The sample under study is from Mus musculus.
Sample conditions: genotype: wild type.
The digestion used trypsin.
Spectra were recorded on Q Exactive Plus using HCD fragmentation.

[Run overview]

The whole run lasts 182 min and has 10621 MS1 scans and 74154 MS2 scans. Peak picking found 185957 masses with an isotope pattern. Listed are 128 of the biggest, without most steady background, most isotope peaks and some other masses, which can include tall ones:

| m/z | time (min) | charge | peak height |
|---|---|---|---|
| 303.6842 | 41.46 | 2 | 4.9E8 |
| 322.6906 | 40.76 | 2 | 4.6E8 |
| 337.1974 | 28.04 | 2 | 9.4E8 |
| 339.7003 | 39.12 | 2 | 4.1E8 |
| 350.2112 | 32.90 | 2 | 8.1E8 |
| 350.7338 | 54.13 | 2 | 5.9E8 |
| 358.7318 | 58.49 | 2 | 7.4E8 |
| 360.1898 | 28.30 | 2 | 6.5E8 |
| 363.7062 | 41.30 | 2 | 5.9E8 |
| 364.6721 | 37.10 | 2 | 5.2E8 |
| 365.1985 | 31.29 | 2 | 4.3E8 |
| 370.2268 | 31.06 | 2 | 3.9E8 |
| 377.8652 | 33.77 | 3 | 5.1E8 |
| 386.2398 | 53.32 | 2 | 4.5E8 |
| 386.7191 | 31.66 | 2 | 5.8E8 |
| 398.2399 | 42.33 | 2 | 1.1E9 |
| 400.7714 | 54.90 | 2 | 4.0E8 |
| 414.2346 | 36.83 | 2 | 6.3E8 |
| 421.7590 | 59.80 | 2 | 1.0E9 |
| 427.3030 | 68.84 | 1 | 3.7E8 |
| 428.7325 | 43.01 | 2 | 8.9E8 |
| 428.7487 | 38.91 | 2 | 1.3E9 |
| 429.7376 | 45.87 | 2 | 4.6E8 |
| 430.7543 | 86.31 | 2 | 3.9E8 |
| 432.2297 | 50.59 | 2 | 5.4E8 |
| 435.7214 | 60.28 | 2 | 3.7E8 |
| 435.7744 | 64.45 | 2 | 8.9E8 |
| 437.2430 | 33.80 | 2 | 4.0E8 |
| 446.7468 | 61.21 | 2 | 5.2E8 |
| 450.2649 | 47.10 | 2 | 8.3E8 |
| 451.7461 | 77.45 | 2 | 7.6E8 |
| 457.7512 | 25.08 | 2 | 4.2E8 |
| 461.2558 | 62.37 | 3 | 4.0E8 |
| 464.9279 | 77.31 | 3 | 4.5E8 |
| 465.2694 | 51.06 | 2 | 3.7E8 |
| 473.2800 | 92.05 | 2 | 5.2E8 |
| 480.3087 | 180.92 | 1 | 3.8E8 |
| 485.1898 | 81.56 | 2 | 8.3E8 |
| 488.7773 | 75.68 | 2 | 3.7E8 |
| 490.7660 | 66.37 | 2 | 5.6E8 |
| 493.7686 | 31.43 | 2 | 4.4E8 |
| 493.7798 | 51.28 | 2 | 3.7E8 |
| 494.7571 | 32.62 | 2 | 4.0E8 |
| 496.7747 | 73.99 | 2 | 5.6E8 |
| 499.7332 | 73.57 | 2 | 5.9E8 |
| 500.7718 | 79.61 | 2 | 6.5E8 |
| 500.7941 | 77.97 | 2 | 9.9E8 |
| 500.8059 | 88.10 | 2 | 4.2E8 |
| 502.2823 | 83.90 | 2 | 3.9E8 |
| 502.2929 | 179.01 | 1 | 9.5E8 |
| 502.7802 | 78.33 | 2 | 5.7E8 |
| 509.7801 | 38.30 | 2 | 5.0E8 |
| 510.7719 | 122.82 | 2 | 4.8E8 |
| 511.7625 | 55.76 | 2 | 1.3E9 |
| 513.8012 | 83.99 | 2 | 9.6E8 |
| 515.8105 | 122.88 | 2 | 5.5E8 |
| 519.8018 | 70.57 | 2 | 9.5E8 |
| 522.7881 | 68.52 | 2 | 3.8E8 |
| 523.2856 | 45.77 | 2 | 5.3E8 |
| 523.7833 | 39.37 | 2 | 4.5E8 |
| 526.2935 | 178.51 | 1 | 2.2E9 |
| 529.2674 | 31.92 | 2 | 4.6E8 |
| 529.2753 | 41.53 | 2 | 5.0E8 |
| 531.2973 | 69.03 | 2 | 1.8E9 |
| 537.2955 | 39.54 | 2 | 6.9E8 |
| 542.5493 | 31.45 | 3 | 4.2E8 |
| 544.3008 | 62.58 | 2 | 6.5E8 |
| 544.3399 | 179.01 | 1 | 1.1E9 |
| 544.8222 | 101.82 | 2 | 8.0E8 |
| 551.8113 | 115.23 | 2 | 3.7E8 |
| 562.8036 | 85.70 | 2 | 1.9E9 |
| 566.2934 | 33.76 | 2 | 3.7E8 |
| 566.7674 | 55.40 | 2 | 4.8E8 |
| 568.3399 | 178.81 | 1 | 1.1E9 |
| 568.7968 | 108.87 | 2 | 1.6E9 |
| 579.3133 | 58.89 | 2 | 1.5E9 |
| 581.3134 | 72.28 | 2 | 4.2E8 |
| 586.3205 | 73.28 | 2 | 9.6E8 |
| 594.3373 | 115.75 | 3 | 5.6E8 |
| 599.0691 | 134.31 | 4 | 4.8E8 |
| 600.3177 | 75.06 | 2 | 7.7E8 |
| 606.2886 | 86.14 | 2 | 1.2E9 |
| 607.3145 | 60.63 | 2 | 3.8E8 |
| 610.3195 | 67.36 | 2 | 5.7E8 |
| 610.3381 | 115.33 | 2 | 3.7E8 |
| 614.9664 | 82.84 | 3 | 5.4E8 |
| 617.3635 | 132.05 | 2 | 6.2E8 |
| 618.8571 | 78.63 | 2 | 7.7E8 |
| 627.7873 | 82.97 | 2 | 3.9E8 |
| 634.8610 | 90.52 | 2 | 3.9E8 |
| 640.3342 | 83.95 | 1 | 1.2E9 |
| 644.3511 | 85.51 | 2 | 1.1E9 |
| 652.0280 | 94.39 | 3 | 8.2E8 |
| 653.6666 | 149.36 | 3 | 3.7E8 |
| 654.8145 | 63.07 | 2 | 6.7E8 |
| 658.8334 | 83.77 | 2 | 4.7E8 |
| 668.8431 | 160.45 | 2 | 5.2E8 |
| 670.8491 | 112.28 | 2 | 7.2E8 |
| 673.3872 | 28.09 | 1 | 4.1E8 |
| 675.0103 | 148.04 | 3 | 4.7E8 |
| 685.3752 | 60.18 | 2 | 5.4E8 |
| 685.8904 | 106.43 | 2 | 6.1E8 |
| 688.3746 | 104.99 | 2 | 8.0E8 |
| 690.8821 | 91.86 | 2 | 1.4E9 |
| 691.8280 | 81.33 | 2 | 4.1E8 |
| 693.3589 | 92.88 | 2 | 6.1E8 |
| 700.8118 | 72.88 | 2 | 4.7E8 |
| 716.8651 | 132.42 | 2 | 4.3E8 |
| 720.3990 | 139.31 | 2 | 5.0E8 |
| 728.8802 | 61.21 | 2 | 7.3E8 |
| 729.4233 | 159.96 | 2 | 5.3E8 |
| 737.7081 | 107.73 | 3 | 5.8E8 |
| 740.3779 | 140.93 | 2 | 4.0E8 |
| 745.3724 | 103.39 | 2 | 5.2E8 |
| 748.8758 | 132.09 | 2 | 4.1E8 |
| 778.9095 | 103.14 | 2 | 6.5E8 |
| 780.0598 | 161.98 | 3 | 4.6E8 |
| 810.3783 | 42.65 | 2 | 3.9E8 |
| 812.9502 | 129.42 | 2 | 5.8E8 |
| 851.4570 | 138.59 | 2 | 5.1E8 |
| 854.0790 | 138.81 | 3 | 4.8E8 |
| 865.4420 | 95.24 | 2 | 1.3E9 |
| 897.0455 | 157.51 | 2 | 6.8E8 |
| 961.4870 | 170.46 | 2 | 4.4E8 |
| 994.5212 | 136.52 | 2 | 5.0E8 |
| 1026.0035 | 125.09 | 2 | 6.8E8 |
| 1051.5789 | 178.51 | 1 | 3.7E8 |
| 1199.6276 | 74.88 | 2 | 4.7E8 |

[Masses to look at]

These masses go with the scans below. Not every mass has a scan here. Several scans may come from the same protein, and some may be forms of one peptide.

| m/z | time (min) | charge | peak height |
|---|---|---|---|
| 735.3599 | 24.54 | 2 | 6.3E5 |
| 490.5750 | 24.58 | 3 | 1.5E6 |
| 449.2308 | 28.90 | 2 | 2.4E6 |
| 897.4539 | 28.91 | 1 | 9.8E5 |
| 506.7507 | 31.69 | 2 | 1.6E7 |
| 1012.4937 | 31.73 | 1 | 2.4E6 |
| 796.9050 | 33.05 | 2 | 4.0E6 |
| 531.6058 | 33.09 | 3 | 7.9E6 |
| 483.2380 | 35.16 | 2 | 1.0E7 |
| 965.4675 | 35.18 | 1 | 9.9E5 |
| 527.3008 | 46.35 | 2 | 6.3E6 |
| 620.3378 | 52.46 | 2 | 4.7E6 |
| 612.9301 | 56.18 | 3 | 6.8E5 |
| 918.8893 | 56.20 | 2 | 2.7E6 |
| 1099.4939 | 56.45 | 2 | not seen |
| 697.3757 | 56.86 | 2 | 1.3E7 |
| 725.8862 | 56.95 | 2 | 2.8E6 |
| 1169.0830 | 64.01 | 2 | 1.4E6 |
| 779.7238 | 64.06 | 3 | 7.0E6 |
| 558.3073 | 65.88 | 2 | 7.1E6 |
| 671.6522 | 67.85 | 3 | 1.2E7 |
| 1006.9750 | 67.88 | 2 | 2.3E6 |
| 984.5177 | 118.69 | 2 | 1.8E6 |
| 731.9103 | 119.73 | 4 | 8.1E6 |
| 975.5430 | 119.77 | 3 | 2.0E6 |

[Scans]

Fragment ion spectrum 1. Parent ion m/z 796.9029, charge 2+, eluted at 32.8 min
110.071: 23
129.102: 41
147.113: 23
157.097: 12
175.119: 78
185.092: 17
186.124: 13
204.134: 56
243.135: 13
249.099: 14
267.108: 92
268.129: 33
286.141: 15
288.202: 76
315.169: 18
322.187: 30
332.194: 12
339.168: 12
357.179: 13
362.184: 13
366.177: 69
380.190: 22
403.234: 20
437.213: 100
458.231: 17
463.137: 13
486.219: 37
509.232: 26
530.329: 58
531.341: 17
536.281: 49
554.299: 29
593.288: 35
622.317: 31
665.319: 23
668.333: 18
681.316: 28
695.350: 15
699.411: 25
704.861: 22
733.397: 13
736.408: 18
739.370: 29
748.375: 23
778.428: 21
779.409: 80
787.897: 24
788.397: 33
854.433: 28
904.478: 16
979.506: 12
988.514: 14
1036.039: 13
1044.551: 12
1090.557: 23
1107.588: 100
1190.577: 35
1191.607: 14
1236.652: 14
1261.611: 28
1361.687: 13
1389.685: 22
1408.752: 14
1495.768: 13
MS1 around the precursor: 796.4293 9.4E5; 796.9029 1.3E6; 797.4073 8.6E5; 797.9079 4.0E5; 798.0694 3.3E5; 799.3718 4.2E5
Likeliest peptide: PSTAEPRPPAGEAQGK - firm
Annotation:
147.113,y1
204.134,y2
332.194,y3
403.234,y4
854.433,y9
1107.588,y11
554.299,y11++
1236.652,y12
704.861,y14++
1495.768,y15
748.375,y15++
185.092,b2
286.141,b3
357.179,b4
486.219,b5
739.370,b7
1190.577,b12
1261.611,b13
1389.685,b14
695.350,b14++
129.102,y1-H2O
186.124,y2-H2O
315.169,y3-NH3
1090.557,y11-NH3
268.129,b3-H2O
339.168,b4-H2O
458.231,b9-H2O++
622.317,b13-H2O++
157.097,a2
1361.687,a14
787.897,prec-H2O++
788.397,prec-NH3++

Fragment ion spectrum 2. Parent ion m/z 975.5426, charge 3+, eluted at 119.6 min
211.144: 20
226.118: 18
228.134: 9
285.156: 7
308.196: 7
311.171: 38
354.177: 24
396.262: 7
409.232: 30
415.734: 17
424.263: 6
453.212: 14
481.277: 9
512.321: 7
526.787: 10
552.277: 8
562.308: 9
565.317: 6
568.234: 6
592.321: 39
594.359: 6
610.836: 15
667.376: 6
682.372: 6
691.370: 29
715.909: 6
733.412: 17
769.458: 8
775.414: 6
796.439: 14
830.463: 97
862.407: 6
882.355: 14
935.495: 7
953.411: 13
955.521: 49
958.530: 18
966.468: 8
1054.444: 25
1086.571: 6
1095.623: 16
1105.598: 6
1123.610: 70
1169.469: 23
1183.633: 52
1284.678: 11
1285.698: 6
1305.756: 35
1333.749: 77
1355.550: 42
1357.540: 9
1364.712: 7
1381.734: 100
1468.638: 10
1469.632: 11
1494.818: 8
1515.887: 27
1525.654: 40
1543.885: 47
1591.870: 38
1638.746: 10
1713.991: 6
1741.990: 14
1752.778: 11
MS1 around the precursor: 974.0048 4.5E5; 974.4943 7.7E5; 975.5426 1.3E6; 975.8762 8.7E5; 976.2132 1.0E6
Likeliest peptide: RLLEGSLGEPAPLPLPTPQQPPAGVPHR - firm
Annotation:
409.232,y3
565.317,y5
733.412,y7
830.463,y8
415.734,y8++
958.530,y9
1086.571,y10
1183.633,y11
592.321,y11++
1284.678,y12
1381.734,y13
691.370,y13++
1494.818,y14
1591.870,y15
796.439,y15++
512.321,b4
769.458,b7
955.521,b9
526.787,b10++
1123.610,b11
562.308,b11++
610.836,b12++
1333.749,b13
667.376,b13++
715.909,b14++
1543.885,b15
1741.990,b17
1364.712,y13-NH3
682.372,y13-H2O++
1105.598,b11-H2O
1095.623,a11
1305.756,a13
1515.887,a15
1713.991,a17
211.144,int. PL
226.118,int. PQ
228.134,int. AGV
308.196,int. PLP
354.177,int. PQQ
552.277,int. PTPQQ

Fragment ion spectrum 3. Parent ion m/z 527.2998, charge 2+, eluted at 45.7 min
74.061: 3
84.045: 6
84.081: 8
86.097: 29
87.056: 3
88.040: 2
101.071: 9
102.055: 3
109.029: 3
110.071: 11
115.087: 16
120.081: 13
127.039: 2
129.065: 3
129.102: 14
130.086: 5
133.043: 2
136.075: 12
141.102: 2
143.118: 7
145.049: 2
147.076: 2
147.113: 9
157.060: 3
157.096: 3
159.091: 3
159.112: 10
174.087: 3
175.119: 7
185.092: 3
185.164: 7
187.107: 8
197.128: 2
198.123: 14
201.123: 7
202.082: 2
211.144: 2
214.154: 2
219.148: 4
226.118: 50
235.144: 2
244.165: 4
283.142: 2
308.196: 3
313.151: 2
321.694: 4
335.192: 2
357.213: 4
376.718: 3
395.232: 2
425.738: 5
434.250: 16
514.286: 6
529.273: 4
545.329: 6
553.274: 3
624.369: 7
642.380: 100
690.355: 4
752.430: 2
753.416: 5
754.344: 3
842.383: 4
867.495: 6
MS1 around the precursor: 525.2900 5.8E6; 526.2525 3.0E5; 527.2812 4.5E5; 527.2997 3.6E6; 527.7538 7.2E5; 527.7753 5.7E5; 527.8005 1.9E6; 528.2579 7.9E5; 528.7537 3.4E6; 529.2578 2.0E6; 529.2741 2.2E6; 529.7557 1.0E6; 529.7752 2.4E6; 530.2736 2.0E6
Likeliest peptide: VSPQPPLSTK - firm
Annotation:
147.113,y1
335.192,y3
545.329,y5
642.380,y6
321.694,y6++
867.495,y8
434.250,y8++
187.107,b2
129.102,y1-H2O
130.086,y1-NH3
624.369,y6-H2O
752.430,y7-H2O
753.416,y7-NH3
376.718,y7-H2O++
425.738,y8-NH3++
159.112,a2
157.096,int. SP-CO
185.092,int. SP
198.123,int. PQ-CO
201.123,int. LS
211.144,int. PL
226.118,int. PQ
308.196,int. PPL
313.151,int. SPQ
74.061,imm(T)
84.045,imm(Q-NH3)
84.081,imm(K-NH3)
86.097,imm(L/I)
101.071,imm(Q)

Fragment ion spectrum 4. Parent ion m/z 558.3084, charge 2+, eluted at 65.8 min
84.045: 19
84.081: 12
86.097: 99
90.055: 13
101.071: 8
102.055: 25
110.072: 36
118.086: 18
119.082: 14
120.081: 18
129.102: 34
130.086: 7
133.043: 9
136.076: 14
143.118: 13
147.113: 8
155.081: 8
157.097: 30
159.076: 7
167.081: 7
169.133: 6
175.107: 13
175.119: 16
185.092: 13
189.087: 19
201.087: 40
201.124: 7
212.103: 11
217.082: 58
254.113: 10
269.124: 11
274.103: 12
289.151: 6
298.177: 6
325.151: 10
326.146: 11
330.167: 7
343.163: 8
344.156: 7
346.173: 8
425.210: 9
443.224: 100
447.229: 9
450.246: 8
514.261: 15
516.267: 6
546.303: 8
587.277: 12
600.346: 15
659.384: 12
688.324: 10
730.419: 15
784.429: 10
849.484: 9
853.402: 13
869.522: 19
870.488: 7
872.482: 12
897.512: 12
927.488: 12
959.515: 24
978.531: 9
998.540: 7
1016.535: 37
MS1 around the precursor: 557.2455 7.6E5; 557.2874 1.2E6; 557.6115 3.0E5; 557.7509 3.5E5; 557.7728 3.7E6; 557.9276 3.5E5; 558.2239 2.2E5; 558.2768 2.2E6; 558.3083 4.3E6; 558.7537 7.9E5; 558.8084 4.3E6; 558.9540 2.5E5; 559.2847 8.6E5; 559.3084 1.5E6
Likeliest peptide: VGSSLRPSLEA - firm
Annotation:
90.055,y1
516.267,y5
872.482,y8
959.515,y9
1016.535,y10
157.097,b2
600.346,b6
784.429,b8
897.512,b9
201.087,y2-H2O
129.102,a2
869.522,a9
298.177,int. PSL
330.167,int. SLE
84.045,imm(E-H2O)
86.097,imm(L/I)
102.055,imm(E)

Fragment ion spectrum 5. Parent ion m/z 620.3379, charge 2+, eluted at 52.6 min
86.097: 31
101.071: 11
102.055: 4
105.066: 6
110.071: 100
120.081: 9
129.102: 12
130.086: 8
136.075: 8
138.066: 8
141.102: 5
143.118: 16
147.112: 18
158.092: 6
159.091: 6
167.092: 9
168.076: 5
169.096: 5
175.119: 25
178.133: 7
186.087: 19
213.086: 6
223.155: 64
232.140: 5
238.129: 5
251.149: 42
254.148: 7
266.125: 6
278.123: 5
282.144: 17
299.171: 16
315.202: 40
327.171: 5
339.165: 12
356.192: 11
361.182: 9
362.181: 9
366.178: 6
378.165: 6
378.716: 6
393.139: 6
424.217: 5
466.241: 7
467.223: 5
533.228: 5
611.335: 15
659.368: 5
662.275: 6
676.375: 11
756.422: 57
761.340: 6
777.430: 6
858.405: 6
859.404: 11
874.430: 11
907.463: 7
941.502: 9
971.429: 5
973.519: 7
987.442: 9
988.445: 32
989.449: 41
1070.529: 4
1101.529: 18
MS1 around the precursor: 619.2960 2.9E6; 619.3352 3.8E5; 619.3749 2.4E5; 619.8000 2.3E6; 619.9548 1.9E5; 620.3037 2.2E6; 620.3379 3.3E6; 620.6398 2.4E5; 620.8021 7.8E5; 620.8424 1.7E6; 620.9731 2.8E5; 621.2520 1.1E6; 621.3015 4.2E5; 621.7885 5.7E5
Likeliest peptide: QGLGQPSGSLPAK - firm
Annotation:
147.112,y1
315.202,y3
659.368,y7
756.422,y8
378.716,y8++
941.502,y10
186.087,b2
299.171,b3
356.192,b4
129.102,y1-H2O
130.086,y1-NH3
168.076,b2-H2O
282.144,b3-NH3
339.165,b4-NH3
466.241,b5-H2O
467.223,b5-NH3
907.463,b10-H2O
101.071,a1
158.092,a2
611.335,prec-H2O++
86.097,imm(L/I)

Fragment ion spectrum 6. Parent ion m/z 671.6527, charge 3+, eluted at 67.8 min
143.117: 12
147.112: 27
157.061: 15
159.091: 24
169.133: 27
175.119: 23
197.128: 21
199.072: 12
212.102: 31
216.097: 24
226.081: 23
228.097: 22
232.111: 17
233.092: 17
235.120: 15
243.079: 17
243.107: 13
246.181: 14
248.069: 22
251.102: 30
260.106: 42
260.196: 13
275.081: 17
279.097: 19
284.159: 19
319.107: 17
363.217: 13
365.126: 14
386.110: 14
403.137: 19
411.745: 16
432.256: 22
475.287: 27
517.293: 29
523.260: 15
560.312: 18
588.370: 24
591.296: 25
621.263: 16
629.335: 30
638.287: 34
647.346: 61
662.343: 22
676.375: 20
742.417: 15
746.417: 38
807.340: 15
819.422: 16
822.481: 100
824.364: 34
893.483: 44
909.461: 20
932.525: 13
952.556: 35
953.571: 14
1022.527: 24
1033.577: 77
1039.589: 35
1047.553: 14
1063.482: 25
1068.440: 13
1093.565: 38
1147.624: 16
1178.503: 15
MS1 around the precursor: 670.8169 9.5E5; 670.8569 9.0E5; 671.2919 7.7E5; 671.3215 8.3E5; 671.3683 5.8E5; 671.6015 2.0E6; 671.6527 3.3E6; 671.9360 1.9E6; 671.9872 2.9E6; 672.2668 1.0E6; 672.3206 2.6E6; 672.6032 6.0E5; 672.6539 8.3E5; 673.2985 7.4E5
Likeliest peptide: VC(cam)NQC(cam)GFNPNPHLTQVK - firm
Annotation:
147.112,y1
246.181,y2
475.287,y4
588.370,y5
363.217,y6++
822.481,y7
411.745,y7++
1033.577,y9
517.293,y9++
1147.624,y10
260.106,b2
232.111,a2
365.126,int. C(cam)GF
403.137,int. C(cam)NQ
676.375,int. PHLTQV

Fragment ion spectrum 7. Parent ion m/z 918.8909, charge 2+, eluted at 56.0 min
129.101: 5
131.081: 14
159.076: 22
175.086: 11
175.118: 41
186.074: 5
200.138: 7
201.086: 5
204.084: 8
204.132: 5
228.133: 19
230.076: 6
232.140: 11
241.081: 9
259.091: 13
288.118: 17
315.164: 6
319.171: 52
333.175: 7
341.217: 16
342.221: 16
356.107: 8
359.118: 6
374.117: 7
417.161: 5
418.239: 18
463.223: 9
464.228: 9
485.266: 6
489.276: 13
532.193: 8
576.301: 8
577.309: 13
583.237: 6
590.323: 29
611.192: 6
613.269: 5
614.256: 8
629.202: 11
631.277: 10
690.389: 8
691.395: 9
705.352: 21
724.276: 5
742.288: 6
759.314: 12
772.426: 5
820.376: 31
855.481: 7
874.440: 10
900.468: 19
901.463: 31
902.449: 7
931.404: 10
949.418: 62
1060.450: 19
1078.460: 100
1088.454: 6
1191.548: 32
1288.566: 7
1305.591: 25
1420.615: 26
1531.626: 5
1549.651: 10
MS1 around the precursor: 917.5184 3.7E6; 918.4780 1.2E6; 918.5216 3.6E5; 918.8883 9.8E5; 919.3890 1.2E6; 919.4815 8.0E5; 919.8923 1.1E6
Likeliest peptide: SAEEDNLEEDDTAVSGR - firm
Annotation:
175.118,y1
232.140,y2
319.171,y3
418.239,y4
489.276,y5
590.323,y6
705.352,y7
820.376,y8
949.418,y9
1078.460,y10
1191.548,y11
1305.591,y12
1420.615,y13
1549.651,y14
159.076,b2
288.118,b3
417.161,b4
759.314,b7
931.404,y9-H2O
1060.450,y10-H2O
1288.566,y12-NH3
629.202,b6-NH3
742.288,b7-NH3
131.081,a2
200.138,int. NL-CO
201.086,int. AE
228.133,int. NL
230.076,int. DN
241.081,int. EE-H2O
259.091,int. EE
315.164,int. AVSG
356.107,int. EED-H2O
359.118,int. EDN
374.117,int. EED

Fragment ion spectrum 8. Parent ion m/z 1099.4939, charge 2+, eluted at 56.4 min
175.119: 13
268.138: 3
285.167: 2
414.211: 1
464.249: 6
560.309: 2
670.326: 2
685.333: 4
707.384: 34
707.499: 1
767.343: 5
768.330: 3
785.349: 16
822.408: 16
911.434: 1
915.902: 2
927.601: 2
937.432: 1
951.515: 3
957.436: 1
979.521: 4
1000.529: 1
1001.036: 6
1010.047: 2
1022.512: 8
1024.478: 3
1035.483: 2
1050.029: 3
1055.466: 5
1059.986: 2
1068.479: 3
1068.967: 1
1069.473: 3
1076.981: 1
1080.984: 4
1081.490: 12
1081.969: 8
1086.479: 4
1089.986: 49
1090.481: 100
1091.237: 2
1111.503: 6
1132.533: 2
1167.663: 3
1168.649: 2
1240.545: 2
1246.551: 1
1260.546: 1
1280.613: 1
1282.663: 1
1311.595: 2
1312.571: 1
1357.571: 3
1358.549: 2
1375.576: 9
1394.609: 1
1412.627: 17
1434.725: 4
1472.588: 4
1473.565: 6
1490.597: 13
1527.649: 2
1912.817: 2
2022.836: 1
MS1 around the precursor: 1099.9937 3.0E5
Likeliest peptide: QREQQDTAESSDDFGSQLR with an M+1 precursor - firm
Annotation:
175.119,y1
560.309,y5
707.384,y6
822.408,y7
937.432,y8
1024.478,y9
1111.503,y10
1240.545,y11
1311.595,y12
1412.627,y13
1527.649,y14
1912.817,y17
285.167,b2
414.211,b3
670.326,b5
785.349,b6
957.436,b8
1086.479,b9
1260.546,b11
1375.576,b12
1490.597,b13
1394.609,y13-H2O
268.138,b2-NH3
767.343,b6-H2O
768.330,b6-NH3
1068.479,b9-H2O
1357.571,b12-H2O
1358.549,b12-NH3
1472.588,b13-H2O
1473.565,b13-NH3
1089.986,prec-H2O++
1090.481,prec-NH3++
1069.473,b9-H2O 13C

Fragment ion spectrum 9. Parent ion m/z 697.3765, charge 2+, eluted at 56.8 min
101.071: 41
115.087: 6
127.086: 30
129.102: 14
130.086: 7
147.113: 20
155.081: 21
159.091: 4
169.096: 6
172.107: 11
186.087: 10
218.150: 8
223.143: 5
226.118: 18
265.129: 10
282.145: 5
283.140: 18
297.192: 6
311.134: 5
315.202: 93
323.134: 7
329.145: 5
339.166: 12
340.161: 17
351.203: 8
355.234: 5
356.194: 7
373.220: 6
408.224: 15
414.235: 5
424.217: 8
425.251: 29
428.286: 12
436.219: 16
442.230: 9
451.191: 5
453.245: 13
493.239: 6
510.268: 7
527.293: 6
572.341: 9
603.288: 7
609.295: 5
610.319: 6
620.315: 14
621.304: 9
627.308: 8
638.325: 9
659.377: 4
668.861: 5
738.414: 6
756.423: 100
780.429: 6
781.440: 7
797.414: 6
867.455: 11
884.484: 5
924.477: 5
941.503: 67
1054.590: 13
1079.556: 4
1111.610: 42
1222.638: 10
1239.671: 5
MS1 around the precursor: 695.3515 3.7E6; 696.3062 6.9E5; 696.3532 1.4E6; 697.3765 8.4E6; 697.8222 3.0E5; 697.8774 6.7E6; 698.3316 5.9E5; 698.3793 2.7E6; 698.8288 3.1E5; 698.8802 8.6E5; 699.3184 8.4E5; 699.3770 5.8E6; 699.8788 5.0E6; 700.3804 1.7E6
Compared with scan 5, the neutral mass is about 154.08 Da heavier. Shared peaks include scan 5's y1, y3, y7, y8 and y10. Moved by the same mass: that scan's b2 to 340.161 (b4 here), b3 to 453.245 (b5 here), b4 to 510.268 (b6 here).
Likeliest peptide: GPQGLGQPSGSLPAK - firm
Annotation:
147.113,y1
218.150,y2
315.202,y3
428.286,y4
572.341,y6
659.377,y7
756.423,y8
884.484,y9
941.503,y10
1054.590,y11
1111.610,y12
1239.671,y13
668.861,y14++
155.081,b2
283.140,b3
340.161,b4
453.245,b5
510.268,b6
638.325,b7
1079.556,b12
129.102,y1-H2O
130.086,y1-NH3
297.192,y3-H2O
738.414,y8-H2O
867.455,y9-NH3
924.477,y10-NH3
1222.638,y13-NH3
265.129,b3-H2O
323.134,b4-NH3
436.219,b5-NH3
493.239,b6-NH3
620.315,b7-H2O
621.304,b7-NH3
127.086,a2
425.251,a5
169.096,int. PA
186.087,int. QG
226.118,int. PQ
329.145,int. PSGS
356.194,int. QGLG
442.230,int. PSGSL
101.071,imm(Q)

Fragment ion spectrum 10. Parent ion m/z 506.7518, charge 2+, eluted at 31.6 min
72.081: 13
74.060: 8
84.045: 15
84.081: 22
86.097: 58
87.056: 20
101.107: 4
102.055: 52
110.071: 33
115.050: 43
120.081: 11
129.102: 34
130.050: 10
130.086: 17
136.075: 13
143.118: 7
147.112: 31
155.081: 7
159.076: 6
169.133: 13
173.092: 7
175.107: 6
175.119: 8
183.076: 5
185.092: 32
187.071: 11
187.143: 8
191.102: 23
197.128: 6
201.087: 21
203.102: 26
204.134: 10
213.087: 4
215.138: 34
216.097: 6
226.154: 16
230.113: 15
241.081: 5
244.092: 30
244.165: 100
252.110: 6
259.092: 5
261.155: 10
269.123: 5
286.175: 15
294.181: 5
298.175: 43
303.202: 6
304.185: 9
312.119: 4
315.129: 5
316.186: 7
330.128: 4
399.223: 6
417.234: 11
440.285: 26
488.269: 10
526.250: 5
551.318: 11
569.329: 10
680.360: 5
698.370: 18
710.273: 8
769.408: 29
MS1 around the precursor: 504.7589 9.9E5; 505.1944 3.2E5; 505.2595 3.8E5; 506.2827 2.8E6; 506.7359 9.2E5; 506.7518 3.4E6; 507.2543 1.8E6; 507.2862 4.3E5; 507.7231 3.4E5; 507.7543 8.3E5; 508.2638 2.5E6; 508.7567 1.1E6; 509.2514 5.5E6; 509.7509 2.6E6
Likeliest peptide: GGEAEEPVPK - firm
Annotation:
147.112,y1
244.165,y2
440.285,y4
569.329,y5
698.370,y6
769.408,y7
115.050,b2
244.092,b3
315.129,b4
129.102,y1-H2O
130.086,y1-NH3
226.154,y2-H2O
551.318,y5-H2O
680.360,y6-H2O
87.056,a2
216.097,a3
294.181,int. PVP
312.119,int. EAE-H2O
330.128,int. EAE
72.081,imm(V)
84.045,imm(E-H2O)
84.081,imm(K-NH3)
101.107,imm(K)
102.055,imm(E)

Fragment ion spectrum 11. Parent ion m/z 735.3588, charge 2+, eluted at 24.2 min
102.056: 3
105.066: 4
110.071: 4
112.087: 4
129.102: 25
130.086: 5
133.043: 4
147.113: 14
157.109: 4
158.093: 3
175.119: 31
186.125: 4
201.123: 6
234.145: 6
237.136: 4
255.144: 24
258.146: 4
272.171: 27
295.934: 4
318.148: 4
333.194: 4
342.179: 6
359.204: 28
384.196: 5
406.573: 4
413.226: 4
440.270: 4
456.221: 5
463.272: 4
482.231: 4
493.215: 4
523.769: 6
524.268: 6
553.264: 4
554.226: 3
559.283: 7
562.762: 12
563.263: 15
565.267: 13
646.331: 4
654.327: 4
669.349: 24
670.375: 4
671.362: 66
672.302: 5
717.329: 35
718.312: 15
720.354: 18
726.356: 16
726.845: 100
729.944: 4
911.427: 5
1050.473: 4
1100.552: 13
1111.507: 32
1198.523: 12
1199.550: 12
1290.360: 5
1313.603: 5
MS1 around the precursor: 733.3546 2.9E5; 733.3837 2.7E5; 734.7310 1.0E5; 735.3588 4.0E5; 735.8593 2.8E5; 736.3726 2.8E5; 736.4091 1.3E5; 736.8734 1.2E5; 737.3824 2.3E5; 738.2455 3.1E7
Likeliest peptide: RAQGPSGQEAESPR - firm
Annotation:
175.119,y1
272.171,y2
359.204,y3
559.283,y5
1313.603,y13
413.226,b4
654.327,b7
911.427,b9
456.221,b9++
1111.507,b11
1198.523,b12
157.109,y1-H2O
158.093,y1-NH3
255.144,y2-NH3
342.179,y3-NH3
726.356,prec-H2O++
726.845,prec-NH3++
102.056,imm(E)
112.087,imm(R-NH3)

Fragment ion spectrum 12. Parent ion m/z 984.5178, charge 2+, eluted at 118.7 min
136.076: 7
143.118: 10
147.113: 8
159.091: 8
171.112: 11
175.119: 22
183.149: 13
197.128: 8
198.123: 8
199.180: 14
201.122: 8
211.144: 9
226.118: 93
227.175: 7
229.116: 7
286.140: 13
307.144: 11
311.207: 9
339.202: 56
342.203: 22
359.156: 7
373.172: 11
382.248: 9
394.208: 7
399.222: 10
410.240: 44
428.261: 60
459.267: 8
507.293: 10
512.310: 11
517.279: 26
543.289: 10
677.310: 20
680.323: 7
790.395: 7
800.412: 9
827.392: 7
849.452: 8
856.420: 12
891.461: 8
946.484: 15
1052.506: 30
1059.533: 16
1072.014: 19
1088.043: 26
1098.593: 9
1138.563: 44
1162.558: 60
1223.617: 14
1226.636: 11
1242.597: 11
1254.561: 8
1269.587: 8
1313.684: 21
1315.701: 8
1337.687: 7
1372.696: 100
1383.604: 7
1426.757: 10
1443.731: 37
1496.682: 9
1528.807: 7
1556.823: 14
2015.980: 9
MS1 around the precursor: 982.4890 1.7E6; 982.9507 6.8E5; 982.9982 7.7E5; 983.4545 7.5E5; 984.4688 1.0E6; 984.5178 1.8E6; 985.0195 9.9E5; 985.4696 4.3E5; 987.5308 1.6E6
Likeliest peptide: SVPQIAPLPSSTLC(cam)PIC(cam)K - firm
Annotation:
147.113,y1
307.144,y2
517.279,y4
677.310,y5
790.395,y6
1162.558,y10
1372.696,y12
1443.731,y13
1556.823,y14
891.461,y16++
394.208,b4-H2O
507.293,b5-H2O
339.202,int. PQI
373.172,int. PSST
410.240,int. PQIA

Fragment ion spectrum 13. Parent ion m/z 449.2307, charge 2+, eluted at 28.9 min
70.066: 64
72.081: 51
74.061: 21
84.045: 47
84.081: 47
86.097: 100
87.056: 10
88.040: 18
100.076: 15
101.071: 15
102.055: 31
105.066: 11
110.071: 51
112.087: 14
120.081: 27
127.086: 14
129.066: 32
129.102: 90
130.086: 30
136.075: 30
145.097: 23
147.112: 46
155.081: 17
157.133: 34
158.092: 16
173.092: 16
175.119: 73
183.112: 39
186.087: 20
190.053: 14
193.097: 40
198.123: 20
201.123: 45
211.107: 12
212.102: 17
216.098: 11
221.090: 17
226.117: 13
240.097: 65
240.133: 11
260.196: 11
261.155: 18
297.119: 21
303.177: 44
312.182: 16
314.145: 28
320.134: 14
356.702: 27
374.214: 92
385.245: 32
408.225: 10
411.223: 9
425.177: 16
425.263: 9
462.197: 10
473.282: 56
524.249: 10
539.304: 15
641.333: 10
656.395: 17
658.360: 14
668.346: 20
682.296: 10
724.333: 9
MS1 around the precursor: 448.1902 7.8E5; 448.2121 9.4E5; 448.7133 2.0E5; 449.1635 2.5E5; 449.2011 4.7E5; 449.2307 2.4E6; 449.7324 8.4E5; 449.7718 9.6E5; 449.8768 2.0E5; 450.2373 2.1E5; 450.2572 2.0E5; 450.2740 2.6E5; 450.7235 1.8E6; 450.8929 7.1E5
Likeliest peptide: (pyro)-QQGQVAGAR - firm
Annotation:
175.119,y1
303.177,y3
374.214,y4
473.282,y5
658.360,y7
240.097,b2
297.119,b3
425.177,b4
524.249,b5
158.092,y1-NH3
641.333,y7-NH3
84.045,a1
212.102,a2
314.145,int. QGQ
72.081,imm(V)
101.071,imm(Q)
112.087,imm(R-NH3)

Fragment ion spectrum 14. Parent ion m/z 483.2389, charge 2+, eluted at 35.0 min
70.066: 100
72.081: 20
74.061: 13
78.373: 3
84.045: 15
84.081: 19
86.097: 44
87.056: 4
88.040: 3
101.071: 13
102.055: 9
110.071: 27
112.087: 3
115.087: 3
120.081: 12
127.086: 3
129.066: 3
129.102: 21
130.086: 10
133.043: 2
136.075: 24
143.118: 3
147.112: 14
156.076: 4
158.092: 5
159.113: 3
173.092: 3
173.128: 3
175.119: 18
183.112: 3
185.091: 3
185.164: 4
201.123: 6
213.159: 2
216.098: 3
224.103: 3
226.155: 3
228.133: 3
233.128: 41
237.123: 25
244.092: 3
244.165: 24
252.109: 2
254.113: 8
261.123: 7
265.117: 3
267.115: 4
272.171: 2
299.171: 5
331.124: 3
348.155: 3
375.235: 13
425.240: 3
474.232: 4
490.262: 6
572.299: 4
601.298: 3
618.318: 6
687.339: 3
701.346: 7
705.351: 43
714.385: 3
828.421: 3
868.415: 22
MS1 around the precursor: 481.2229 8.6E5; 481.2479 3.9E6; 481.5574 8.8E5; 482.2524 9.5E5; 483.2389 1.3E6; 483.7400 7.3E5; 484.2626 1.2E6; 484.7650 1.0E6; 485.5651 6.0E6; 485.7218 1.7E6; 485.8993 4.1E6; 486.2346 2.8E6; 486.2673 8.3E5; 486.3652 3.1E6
Likeliest peptide: PYSQDLSR - firm
Annotation:
175.119,y1
375.235,y3
490.262,y4
618.318,y5
705.351,y6
868.415,y7
261.123,b2
348.155,b3
158.092,y1-NH3
237.123,y4-NH3++
601.298,y5-NH3
687.339,y6-H2O
233.128,a2
474.232,prec-H2O++
173.128,int. LS-CO
183.112,int. LS-H2O
201.123,int. LS
216.098,int. SQ
244.092,int. QD
331.124,int. SQD
70.066,imm(P)
84.045,imm(Q-NH3)
86.097,imm(L/I)
88.040,imm(D)
101.071,imm(Q)
112.087,imm(R-NH3)
136.075,imm(Y)

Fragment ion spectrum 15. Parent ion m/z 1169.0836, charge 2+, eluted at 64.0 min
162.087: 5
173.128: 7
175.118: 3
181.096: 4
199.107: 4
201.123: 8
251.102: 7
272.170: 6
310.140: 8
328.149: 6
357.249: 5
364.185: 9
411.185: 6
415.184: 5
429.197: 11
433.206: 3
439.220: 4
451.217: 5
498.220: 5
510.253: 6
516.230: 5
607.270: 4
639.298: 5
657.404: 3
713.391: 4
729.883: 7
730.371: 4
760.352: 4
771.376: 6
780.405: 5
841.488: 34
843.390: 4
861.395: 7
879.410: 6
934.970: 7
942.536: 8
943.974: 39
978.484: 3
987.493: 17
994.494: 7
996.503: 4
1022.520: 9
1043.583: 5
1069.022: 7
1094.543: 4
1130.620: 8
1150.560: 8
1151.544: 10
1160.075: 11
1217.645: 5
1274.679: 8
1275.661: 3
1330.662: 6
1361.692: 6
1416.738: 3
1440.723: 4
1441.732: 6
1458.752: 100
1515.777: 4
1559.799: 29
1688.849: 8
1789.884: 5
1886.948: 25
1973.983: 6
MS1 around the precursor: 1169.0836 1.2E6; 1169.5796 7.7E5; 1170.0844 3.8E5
Likeliest peptide: SLYSPTETPSGSSTTPSSGRPLK - firm
Annotation:
357.249,y3
657.404,y6
841.488,y8
942.536,y9
1043.583,y10
1130.620,y11
1217.645,y12
1274.679,y13
1361.692,y14
1458.752,y15
729.883,y15++
1559.799,y16
780.405,y16++
1688.849,y17
1789.884,y18
1886.948,y19
943.974,y19++
1973.983,y20
987.493,y20++
1069.022,y21++
201.123,b2
364.185,b3
451.217,b4
879.410,b8
1441.732,y15-NH3
934.970,y19-H2O++
978.484,y20-H2O++
433.206,b4-H2O
760.352,b7-H2O
861.395,b8-H2O
173.128,a2
1160.075,prec-H2O++
181.096,int. PT-H2O
199.107,int. PT
251.102,int. YS
310.140,int. PTE-H2O
328.149,int. PTE
415.184,int. SPTE
429.197,int. PTET

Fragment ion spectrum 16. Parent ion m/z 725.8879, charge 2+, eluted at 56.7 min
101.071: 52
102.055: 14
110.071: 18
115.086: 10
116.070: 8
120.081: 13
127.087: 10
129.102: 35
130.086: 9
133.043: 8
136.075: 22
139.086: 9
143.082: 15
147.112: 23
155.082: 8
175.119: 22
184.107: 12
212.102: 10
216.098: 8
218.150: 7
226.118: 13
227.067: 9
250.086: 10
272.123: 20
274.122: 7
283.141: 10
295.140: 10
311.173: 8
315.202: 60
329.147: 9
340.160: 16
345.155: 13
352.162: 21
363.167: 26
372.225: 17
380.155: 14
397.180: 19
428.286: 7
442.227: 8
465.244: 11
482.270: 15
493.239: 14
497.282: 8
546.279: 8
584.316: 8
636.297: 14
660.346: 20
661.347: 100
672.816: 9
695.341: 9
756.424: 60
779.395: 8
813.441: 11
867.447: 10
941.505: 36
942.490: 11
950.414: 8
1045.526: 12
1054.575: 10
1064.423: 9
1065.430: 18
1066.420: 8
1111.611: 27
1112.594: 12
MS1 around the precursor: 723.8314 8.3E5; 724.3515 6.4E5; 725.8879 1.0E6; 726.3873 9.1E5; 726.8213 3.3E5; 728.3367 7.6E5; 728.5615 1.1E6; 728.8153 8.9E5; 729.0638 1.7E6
Compared with scan 9, the neutral mass is about 57.02 Da heavier. Shared peaks include that scan's y1, y2, y3, y4, y8, y10, y11 and y12. Shifted by that mass: that scan's b2 to 212.102, b3 to 340.160, b4 to 397.180, b7 to 695.341.
Likeliest peptide: (cam)-GPQGLGQPSGSLPAK - fair
Annotation:
147.112,y1
218.150,y2
315.202,y3
428.286,y4
756.424,y8
941.505,y10
1054.575,y11
1111.611,y12
212.102,b2
340.160,b3
397.180,b4
695.341,b7
129.102,y1-H2O
130.086,y1-NH3
867.447,y9-NH3
660.346,y14-NH3++
380.155,b4-NH3
493.239,b5-NH3
184.107,a2
283.141,int. PQG
329.147,int. PSGS
442.227,int. PSGSL
101.071,imm(Q)

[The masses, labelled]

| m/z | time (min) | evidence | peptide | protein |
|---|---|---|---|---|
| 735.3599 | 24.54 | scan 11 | RAQGPSGQEAESPR | Bsn |
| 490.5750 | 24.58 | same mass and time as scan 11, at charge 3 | RAQGPSGQEAESPR | Bsn |
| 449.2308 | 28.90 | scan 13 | (pyro)-QQGQVAGAR | Bsn |
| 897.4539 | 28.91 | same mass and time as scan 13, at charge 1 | (pyro)-QQGQVAGAR | Bsn |
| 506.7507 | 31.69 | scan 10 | GGEAEEPVPK | Bsn |
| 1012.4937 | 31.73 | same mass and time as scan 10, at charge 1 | GGEAEEPVPK | Bsn |
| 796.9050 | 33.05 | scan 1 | PSTAEPRPPAGEAQGK | Bsn |
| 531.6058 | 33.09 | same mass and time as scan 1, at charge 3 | PSTAEPRPPAGEAQGK | Bsn |
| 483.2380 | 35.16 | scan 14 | PYSQDLSR | Bsn |
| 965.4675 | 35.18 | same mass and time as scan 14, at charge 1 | PYSQDLSR | Bsn |
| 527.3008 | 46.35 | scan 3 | VSPQPPLSTK | Bsn |
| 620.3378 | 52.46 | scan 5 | QGLGQPSGSLPAK | Bsn |
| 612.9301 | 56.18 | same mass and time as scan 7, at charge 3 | SAEEDNLEEDDTAVSGR | Bsn |
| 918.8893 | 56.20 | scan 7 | SAEEDNLEEDDTAVSGR | Bsn |
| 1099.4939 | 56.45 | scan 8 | QREQQDTAESSDDFGSQLR with an M+1 precursor | Bsn |
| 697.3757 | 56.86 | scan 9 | GPQGLGQPSGSLPAK | Bsn |
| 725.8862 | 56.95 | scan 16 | (cam)-GPQGLGQPSGSLPAK (uncertain) | Bsn, if the peptide is right |
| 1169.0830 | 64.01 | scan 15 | SLYSPTETPSGSSTTPSSGRPLK | Bsn |
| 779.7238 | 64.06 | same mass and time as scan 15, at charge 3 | SLYSPTETPSGSSTTPSSGRPLK | Bsn |
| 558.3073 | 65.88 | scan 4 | VGSSLRPSLEA | Bsn |
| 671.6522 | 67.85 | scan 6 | VC(cam)NQC(cam)GFNPNPHLTQVK | Bsn |
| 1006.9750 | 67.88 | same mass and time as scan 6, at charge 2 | VC(cam)NQC(cam)GFNPNPHLTQVK | Bsn |
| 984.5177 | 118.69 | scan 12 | SVPQIAPLPSSTLC(cam)PIC(cam)K | Bsn |
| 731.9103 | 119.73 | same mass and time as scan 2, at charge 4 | RLLEGSLGEPAPLPLPTPQQPPAGVPHR | Bsn |
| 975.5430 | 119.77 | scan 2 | RLLEGSLGEPAPLPLPTPQQPPAGVPHR | Bsn |

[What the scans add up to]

- Scans 1, 2, 3, 4, 5, 6, 7, 8, 9, 10, 11, 12, 13, 14 and 15: 15 peptides of Protein bassoon (Bsn, O88737). These scans cover residues 110-123, 154-171, 194-210, 300-325, 518-545, 556-570, 671-688, 740-750, 808-826, 865-881, 1170-1192 and 1211-1219 of its 3942 residues. Scan 16 may belong here too.